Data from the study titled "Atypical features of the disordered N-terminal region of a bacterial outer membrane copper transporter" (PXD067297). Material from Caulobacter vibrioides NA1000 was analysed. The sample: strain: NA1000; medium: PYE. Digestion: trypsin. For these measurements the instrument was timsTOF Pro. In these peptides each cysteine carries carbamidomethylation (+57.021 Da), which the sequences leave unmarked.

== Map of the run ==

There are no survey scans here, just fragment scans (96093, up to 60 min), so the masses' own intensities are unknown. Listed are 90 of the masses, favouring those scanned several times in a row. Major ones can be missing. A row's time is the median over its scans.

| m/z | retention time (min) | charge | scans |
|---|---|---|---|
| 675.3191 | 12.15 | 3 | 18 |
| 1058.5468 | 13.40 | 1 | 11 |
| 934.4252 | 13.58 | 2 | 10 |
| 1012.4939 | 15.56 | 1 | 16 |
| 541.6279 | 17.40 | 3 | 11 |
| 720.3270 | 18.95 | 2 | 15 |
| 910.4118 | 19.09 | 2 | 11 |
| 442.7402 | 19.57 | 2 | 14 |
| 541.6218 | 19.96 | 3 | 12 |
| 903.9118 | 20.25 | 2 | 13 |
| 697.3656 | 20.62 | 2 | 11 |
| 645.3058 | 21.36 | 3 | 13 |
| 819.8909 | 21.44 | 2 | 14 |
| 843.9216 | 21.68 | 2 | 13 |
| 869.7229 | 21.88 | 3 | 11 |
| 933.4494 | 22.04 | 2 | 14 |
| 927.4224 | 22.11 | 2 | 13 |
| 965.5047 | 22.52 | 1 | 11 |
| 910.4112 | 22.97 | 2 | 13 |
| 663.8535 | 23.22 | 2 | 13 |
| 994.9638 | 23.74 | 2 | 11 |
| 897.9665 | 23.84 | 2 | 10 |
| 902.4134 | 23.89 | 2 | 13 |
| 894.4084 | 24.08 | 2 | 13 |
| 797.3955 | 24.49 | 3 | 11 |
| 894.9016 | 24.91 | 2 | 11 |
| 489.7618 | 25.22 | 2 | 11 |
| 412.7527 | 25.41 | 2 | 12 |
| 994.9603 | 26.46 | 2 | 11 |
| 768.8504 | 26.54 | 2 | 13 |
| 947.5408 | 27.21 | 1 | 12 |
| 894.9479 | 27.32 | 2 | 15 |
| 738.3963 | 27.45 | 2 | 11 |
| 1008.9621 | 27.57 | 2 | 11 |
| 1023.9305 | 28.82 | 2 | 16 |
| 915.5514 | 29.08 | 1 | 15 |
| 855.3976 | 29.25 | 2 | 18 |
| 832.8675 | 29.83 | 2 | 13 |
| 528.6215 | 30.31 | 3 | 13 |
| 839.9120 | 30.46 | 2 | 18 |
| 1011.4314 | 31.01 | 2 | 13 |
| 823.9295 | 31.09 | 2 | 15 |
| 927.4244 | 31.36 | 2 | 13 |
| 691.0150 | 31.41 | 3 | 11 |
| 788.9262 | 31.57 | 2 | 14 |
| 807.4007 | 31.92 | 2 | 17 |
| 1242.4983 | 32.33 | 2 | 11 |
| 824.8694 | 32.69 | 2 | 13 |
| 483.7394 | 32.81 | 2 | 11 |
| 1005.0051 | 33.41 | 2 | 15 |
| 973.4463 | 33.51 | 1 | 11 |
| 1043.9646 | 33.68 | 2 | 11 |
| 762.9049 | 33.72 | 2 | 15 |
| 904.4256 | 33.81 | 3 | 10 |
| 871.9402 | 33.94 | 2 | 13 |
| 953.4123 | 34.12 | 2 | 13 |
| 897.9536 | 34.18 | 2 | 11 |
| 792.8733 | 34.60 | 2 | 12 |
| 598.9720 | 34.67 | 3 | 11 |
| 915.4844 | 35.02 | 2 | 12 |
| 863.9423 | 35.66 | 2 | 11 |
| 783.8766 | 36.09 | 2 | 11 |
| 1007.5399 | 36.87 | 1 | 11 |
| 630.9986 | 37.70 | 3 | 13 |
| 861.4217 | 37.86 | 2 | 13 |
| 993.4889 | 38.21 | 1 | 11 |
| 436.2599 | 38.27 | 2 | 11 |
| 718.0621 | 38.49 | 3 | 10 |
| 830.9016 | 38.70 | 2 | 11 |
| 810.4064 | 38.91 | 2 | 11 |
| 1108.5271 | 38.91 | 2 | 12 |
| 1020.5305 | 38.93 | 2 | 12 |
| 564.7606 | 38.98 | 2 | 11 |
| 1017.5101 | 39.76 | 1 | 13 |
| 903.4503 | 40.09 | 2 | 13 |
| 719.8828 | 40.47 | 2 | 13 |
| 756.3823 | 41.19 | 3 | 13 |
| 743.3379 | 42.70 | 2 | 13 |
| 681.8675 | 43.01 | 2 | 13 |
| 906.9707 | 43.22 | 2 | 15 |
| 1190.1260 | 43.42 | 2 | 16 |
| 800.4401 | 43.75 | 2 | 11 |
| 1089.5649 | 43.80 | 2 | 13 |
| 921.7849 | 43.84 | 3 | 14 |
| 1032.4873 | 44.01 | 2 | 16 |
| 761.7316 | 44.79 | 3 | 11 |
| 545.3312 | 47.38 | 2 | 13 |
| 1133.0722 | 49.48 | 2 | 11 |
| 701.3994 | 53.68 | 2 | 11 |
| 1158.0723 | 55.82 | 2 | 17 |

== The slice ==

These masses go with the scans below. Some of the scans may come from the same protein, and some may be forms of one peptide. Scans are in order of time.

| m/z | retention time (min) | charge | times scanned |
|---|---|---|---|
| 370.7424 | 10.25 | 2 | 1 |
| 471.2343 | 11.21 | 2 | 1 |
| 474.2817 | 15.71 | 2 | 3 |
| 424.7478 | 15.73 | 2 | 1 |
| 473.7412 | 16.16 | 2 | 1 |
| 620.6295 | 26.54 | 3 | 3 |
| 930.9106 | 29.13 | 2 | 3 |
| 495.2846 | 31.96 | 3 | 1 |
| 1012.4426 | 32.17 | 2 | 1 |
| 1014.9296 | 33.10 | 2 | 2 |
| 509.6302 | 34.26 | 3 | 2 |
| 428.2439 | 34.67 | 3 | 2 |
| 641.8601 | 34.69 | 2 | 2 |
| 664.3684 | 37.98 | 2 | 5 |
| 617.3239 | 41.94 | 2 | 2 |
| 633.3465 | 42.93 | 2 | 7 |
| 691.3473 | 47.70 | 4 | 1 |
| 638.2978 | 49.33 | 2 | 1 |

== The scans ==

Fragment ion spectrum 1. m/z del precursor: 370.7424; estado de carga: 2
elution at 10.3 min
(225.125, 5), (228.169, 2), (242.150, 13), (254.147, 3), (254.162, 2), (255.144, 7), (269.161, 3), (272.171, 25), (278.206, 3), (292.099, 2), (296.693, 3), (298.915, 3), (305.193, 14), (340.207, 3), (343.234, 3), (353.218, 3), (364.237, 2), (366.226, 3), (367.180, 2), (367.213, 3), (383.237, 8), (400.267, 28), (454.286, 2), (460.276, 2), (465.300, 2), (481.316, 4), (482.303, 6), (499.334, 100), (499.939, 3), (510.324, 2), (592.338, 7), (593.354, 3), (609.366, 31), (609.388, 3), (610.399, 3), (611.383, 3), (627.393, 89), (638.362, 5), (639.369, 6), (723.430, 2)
Best match: LAGVKPR (confidence 0.90)
Labelled peaks:
272.171,y2
400.267,y3
499.334,y4
627.393,y6
242.150,b3
254.162,y2-H2O
255.144,y2-NH3
383.237,y3-NH3
482.303,y4-NH3
228.169,internal-VK

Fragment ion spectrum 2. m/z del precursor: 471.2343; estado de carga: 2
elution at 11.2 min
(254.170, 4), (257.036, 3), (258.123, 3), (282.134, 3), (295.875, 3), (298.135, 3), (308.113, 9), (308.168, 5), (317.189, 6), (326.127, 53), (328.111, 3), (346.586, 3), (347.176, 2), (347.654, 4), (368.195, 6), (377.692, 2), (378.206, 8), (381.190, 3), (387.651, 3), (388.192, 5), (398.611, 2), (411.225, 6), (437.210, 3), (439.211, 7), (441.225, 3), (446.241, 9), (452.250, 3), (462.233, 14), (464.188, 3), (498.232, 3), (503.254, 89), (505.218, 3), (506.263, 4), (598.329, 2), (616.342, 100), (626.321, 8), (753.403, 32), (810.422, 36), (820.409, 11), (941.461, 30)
Best match: MGHLGEAAR (confidence 0.99)
Labelled peaks:
317.189,y3
446.241,y4
503.254,y5
616.342,y6
753.403,y7
810.422,y8
326.127,b3
439.211,b4
598.329,y6-H2O
368.195,y7-H2O^2
308.113,b3-H2O
298.135,a3
462.233,precursor-H2O^2
941.461,precursor

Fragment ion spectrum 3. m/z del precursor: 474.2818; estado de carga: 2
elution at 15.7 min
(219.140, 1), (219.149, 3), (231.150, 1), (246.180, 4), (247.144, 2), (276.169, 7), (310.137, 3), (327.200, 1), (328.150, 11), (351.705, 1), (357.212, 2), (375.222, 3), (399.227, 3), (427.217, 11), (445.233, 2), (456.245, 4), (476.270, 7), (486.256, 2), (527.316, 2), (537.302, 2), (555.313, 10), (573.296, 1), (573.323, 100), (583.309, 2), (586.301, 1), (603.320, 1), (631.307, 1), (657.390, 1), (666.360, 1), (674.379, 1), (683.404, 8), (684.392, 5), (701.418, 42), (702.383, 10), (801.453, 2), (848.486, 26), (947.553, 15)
Best match: VFKPTEVK (confidence 0.99)
Labelled peaks:
246.180,y2
375.222,y3
476.270,y4
573.323,y5
701.418,y6
848.486,y7
247.144,b2
702.383,b6
801.453,b7
357.212,y3-H2O
555.313,y5-H2O
683.404,y6-H2O
684.392,y6-NH3
219.149,a2
947.553,precursor
276.169,internal-FK
310.137,internal-PTE-H2O
327.200,internal-KPT
328.150,internal-PTE
427.217,internal-PTEV
456.245,internal-KPTE

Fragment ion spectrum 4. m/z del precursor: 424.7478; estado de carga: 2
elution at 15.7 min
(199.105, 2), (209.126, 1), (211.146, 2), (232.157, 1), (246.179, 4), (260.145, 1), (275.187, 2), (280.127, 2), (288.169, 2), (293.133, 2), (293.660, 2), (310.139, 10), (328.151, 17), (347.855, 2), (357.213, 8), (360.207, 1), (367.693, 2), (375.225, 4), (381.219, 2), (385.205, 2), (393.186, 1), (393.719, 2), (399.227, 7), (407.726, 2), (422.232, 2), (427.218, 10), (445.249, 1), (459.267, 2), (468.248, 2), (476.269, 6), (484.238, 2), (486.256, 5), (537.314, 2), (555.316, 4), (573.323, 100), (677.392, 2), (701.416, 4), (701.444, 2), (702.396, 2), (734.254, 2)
Against scan 3, this peptide measures about 99.07 Da lighter. Shared peaks include that scan's y2, y3, y4, y5 and y6.
Best match: FKPTEVK (confidence 0.99)
Labelled peaks:
246.179,y2
375.225,y3
476.269,y4
573.323,y5
701.416,y6
357.213,y3-H2O
555.316,y5-H2O
199.105,internal-PT
310.139,internal-PTE-H2O
328.151,internal-PTE
427.218,internal-PTEV

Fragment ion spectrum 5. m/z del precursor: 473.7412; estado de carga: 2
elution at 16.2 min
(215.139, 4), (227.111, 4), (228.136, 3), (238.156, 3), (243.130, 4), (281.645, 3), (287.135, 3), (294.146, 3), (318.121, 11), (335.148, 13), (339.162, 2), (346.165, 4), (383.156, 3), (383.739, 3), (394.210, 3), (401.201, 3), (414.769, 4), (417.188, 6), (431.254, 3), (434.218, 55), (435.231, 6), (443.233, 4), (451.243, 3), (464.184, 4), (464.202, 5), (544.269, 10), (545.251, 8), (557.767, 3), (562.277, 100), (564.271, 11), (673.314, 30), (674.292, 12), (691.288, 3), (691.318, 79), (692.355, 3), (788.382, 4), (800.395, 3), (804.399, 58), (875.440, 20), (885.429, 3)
Best match: AALEQVCR (confidence 0.99)
Labelled peaks:
335.148,y2
434.218,y3
562.277,y4
281.645,y4^2
691.318,y5
346.165,y5^2
804.399,y6
875.440,y7
318.121,y2-NH3
417.188,y3-NH3
544.269,y4-H2O
545.251,y4-NH3
673.314,y5-H2O
674.292,y5-NH3
238.156,b3-H2O
228.136,internal-QV

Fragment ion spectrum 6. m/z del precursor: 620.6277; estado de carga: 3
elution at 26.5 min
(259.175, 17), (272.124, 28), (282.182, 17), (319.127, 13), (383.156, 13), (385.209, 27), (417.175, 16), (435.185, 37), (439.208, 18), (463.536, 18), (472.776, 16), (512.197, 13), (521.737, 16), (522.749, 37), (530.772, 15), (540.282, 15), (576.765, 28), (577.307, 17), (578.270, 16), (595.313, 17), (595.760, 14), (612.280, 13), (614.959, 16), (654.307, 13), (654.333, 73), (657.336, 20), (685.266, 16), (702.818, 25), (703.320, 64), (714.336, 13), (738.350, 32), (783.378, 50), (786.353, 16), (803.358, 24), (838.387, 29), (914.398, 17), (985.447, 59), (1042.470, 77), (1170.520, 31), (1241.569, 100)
Best match: ALAEAYAQGAMEGGHEVR (confidence 0.99)
Labelled peaks:
540.282,y4
654.333,y6
783.378,y7
914.398,y8
985.447,y9
1042.470,y10
521.737,y10^2
1170.520,y11
1241.569,y12
702.818,y13^2
738.350,y14^2
838.387,y16^2
385.209,b4
576.765,y11-H2O^2
612.280,y12-H2O^2
614.959,precursor-NH3^3
272.124,internal-AEA
435.185,internal-AEAY

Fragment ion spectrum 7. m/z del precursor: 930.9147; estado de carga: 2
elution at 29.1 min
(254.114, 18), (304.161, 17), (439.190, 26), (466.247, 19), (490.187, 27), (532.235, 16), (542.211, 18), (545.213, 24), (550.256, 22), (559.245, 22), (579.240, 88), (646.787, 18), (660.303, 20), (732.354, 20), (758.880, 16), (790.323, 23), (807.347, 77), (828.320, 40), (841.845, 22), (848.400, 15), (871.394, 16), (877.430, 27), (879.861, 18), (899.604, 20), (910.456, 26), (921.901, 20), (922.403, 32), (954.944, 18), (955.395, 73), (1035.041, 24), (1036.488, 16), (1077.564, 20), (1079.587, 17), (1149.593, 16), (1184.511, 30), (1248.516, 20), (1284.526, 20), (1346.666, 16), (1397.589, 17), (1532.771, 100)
Best match: FTQSDVEVQDNYMER (confidence 0.45)
Labelled peaks:
304.161,y2
955.395,y7
1397.589,y11
579.240,b5
807.347,b7
660.303,b6-H2O
790.323,b7-NH3
921.901,precursor-H2O^2
922.403,precursor-NH3^2

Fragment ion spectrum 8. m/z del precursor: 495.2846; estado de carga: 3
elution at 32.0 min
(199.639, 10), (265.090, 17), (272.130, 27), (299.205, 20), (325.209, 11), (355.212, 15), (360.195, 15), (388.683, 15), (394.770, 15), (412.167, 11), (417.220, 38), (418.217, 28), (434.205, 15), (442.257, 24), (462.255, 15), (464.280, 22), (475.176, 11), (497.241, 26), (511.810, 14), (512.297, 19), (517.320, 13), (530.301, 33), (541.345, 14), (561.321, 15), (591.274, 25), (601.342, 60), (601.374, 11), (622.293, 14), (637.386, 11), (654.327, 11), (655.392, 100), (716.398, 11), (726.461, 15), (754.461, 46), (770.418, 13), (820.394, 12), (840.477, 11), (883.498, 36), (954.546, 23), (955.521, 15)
Best match: RASIIGGVEAIGAGGR (confidence 0.90)
Labelled peaks:
360.195,y4
417.220,y5
530.301,y6
601.342,y7
541.345,b5
655.392,b7
754.461,b8
883.498,b9
442.257,b9^2
954.546,b10
272.130,y3-NH3
637.386,b7-H2O
726.461,a8

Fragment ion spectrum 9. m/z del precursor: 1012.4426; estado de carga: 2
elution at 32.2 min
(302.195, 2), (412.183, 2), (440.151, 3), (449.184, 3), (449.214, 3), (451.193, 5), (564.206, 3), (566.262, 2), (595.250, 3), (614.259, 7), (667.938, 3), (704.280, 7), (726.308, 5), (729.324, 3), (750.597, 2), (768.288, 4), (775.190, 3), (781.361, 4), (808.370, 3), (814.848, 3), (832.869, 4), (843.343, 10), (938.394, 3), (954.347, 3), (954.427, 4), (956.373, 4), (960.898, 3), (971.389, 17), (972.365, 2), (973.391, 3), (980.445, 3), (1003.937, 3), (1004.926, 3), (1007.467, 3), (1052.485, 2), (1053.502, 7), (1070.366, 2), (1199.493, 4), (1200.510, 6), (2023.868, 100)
Best match: FFTQSDVEVQDNYM[Oxidation]ER (confidence 0.99)
Labelled peaks:
451.193,y3
614.259,y4
843.343,y6
971.389,y7
1199.493,y9
814.848,y13^2
726.308,b6
954.427,b8
1053.502,b9
954.347,y7-NH3
980.445,precursor-CH4SO^2
1003.937,precursor-NH3^2
2023.868,precursor
440.151,internal-YM[Oxidation]E

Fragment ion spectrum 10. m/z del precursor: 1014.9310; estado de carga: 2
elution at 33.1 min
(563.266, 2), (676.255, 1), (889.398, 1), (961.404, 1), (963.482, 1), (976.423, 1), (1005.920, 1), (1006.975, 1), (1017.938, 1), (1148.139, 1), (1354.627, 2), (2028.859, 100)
Best match: HDYMQTFGVDSNADICR (confidence 0.60)
Labelled peaks:
563.266,y4
1354.627,y12
1005.920,precursor-H2O^2
2028.859,precursor

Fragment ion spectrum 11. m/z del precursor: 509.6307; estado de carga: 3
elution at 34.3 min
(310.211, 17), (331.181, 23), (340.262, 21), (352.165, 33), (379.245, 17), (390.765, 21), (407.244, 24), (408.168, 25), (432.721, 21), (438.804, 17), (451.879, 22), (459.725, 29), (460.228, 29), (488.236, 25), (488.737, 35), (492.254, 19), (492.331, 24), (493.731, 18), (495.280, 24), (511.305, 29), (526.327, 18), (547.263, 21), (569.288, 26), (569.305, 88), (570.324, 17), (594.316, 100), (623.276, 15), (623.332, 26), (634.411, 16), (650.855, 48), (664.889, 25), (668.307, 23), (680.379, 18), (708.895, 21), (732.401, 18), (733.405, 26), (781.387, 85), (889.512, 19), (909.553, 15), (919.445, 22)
Best match: ILILVGHPDPAPER (confidence 0.90)
Labelled peaks:
569.305,y5
781.387,y7
459.725,y8^2
488.236,y9^2
594.316,y11^2
650.855,y12^2
340.262,b3
407.244,internal-LVGH
460.228,y8^2 13C

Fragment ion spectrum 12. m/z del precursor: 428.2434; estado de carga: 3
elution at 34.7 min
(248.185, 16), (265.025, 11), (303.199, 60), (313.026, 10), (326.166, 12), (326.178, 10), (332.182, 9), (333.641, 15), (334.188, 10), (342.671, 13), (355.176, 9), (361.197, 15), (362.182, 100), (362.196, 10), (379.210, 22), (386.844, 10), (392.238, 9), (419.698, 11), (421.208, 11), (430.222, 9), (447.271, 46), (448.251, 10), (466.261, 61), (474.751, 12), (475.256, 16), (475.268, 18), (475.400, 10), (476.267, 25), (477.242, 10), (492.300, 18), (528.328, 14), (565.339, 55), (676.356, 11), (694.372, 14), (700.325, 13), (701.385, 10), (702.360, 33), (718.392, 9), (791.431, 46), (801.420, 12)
Best match: QLHLPEVYGVK (confidence 0.99)
Labelled peaks:
303.199,y3
466.261,y4
565.339,y5
694.372,y6
791.431,y7
379.210,b3
492.300,b4
718.392,b6
676.356,y6-H2O
361.197,b3-H2O
362.182,b3-NH3
475.268,b4-NH3

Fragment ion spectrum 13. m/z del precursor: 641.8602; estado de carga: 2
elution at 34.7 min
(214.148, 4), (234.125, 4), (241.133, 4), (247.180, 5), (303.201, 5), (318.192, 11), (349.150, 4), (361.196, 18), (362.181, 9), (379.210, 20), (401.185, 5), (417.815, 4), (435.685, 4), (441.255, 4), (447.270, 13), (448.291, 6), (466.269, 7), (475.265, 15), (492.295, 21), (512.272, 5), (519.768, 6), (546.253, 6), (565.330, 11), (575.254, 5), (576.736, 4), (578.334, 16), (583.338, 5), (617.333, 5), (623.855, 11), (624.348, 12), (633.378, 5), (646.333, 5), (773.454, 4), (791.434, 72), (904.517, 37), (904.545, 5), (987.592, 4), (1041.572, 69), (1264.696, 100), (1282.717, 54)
The same neutral mass as scan 12, at another charge and at about the same time. Shared peaks include that scan's b3, b4, y3, y4, y5 and y7.
Best match: QLHLPEVYGVK (confidence 0.99)
Labelled peaks:
303.201,y3
466.269,y4
565.330,y5
791.434,y7
904.517,y8
1041.572,y9
379.210,b3
492.295,b4
361.196,b3-H2O
362.181,b3-NH3
475.265,b4-NH3
1282.717,precursor
546.253,internal-PEVYG

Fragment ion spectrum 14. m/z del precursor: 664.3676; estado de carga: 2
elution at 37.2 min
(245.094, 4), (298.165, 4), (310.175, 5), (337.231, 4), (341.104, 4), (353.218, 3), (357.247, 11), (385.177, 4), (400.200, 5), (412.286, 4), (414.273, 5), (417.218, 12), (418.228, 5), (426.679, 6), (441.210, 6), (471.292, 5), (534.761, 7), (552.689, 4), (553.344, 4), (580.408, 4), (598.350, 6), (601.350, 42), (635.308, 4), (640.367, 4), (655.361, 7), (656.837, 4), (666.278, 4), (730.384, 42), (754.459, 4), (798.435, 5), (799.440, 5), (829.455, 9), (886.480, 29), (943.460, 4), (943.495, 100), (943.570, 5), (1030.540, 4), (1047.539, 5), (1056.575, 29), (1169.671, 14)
Compared with scan 8, the neutral mass is about 156.11 Da lighter. Shared peaks include scan 8's y5 and y7. Moved by the same mass: that scan's b8 to 598.350 (b7 here), b10 to 798.435 (b9 here).
Best match: ASIIGGVEAIGAGGR (confidence 0.99)
Labelled peaks:
417.218,y5
601.350,y7
730.384,y8
829.455,y9
886.480,y10
943.495,y11
1056.575,y12
1169.671,y13
598.350,b7
798.435,b9
400.200,y5-NH3
655.361,precursor-H2O^2

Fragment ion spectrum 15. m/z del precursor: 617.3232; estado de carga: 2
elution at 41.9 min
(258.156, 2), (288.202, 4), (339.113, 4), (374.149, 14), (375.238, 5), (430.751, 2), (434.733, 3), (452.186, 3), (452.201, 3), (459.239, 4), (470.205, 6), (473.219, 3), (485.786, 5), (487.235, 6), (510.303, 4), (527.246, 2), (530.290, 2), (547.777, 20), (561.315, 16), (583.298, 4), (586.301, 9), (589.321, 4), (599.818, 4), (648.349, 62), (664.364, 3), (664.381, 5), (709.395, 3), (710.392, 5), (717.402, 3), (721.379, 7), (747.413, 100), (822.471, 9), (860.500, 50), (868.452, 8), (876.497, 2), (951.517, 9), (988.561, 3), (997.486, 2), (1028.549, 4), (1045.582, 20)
Best match: GMGQIVSWSIR (confidence 0.99)
Labelled peaks:
288.202,y2
375.238,y3
561.315,y4
648.349,y5
747.413,y6
860.500,y7
430.751,y7^2
988.561,y8
1045.582,y9
374.149,b4
487.235,b5
586.301,b6
1028.549,y9-NH3
470.205,b5-NH3
459.239,a5

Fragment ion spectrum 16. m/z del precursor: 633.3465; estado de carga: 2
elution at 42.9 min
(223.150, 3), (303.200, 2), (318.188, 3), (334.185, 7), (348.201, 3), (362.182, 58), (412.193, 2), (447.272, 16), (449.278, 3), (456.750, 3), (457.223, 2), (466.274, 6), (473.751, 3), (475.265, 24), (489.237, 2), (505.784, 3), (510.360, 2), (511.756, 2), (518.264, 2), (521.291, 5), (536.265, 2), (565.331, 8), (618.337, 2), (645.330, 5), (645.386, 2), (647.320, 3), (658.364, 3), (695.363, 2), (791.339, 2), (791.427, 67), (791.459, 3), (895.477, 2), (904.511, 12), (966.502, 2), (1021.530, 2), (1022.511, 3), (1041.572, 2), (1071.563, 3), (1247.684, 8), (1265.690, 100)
Against scan 13, this peptide measures about 17.03 Da lighter. Recurring here: scan 13's y3, y5, y7, y8 and y9. Moved by the same mass: scan 13's b3 to 362.182, b4 to 475.265.
Best match: [Gln->pyro-Glu]-QLHLPEVYGVK (confidence 0.99)
Labelled peaks:
303.200,y3
565.331,y5
791.427,y7
904.511,y8
1041.572,y9
521.291,y9^2
362.182,b3
475.265,b4
334.185,a3
447.272,a4
1265.690,precursor
348.201,internal-HLP

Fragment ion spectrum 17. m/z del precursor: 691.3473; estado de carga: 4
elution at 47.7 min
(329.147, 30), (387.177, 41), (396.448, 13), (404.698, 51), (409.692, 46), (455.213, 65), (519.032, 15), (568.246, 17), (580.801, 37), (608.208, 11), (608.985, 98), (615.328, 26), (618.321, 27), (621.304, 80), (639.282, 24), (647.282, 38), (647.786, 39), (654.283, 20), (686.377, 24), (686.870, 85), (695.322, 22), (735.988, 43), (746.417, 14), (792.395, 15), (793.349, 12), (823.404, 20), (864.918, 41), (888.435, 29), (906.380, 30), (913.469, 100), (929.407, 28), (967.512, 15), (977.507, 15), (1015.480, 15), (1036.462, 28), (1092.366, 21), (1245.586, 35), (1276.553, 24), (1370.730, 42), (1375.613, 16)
Best match: QQQVHWMPEEVPLGEDLKDWAVK (confidence 0.90)
Labelled peaks:
618.321,y5
746.417,y6
580.801,y10^2
1370.730,y12
608.985,y16^3
621.304,b5
647.282,b10^2
1276.553,b10-NH3
1375.613,b11-NH3
455.213,internal-PEEV
647.786,b10^2 13C

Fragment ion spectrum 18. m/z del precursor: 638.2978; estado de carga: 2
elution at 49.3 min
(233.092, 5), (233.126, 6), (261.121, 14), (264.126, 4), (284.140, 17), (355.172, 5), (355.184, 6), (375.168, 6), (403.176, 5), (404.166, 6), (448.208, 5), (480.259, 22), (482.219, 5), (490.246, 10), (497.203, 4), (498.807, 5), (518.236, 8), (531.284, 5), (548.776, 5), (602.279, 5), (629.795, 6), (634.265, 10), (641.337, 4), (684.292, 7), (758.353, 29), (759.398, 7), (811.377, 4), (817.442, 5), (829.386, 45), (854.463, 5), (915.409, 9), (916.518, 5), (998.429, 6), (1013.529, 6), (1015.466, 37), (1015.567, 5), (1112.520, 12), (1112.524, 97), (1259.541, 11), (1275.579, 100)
Best match: YPWAYDFWK (confidence 0.99)
Labelled peaks:
480.259,y3
758.353,y5
829.386,y6
1015.466,y7
1112.520,y8
261.121,b2
518.236,b4
811.377,y6-H2O
998.429,y7-NH3
233.126,a2
490.246,a4
1275.579,precursor
497.203,internal-AYDF

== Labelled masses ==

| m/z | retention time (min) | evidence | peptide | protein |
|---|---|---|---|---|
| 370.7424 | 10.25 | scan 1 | LAGVKPR | NAD(P)H-quinone reductase (A0A0H3C375) |
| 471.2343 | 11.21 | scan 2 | MGHLGEAAR | NAD(P)H-quinone reductase (A0A0H3C375) |
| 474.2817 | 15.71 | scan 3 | VFKPTEVK | Ribonucleoside-diphosphate reductase subunit beta (A0A0H3C4U9) |
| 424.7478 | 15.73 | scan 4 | FKPTEVK | Ribonucleoside-diphosphate reductase subunit beta (A0A0H3C4U9) |
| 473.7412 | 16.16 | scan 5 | AALEQVCR | NAD(P)H-quinone reductase (A0A0H3C375) |
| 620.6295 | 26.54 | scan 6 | ALAEAYAQGAMEGGHEVR | NAD(P)H-quinone reductase (A0A0H3C375) |
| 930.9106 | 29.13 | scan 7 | FTQSDVEVQDNYMER (only a guess) | Ribonucleoside-diphosphate reductase subunit beta (A0A0H3C4U9), if the peptide is right |
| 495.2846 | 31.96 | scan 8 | RASIIGGVEAIGAGGR | NAD(P)H-quinone reductase (A0A0H3C375) |
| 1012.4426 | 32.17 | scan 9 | FFTQSDVEVQDNYM[Oxidation]ER | Ribonucleoside-diphosphate reductase subunit beta (A0A0H3C4U9) |
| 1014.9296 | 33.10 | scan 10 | HDYMQTFGVDSNADICR (uncertain) | Ribonucleoside-diphosphate reductase subunit beta (A0A0H3C4U9), if the peptide is right |
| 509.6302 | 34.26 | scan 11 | ILILVGHPDPAPER | NAD(P)H-quinone reductase (A0A0H3C375) |
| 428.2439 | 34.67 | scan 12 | QLHLPEVYGVK | Ribonucleoside-diphosphate reductase subunit beta (A0A0H3C4U9) |
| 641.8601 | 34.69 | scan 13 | QLHLPEVYGVK | Ribonucleoside-diphosphate reductase subunit beta (A0A0H3C4U9) |
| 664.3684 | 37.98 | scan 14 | ASIIGGVEAIGAGGR | NAD(P)H-quinone reductase (A0A0H3C375) |
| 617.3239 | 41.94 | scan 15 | GMGQIVSWSIR | Ribonucleoside-diphosphate reductase subunit beta (A0A0H3C4U9) |
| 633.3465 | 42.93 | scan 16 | [Gln->pyro-Glu]-QLHLPEVYGVK | Ribonucleoside-diphosphate reductase subunit beta (A0A0H3C4U9) |
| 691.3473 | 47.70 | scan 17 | QQQVHWMPEEVPLGEDLKDWAVK | Ribonucleoside-diphosphate reductase subunit beta (A0A0H3C4U9) |
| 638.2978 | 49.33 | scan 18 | YPWAYDFWK | Ribonucleoside-diphosphate reductase subunit beta (A0A0H3C4U9) |

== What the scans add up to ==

- Scans 1, 2, 5, 6, 8, 11 and 14: 7 peptides of NAD(P)H-quinone reductase (CCNA_00279, A0A0H3C375). These scans cover residues 8-21, 25-42, 99-106, 159-181 and 188-196 of its 196 residues.
- Scans 3, 4, 9, 12, 13, 15, 16, 17 and 18: 7 peptides of Ribonucleoside-diphosphate reductase subunit beta (CCNA_00261, A0A0H3C4U9). These scans cover residues 24-32, 34-56, 71-86, 90-97, 189-199 and 276-286 of its 347 residues. Scans 7 and 10 may belong here too.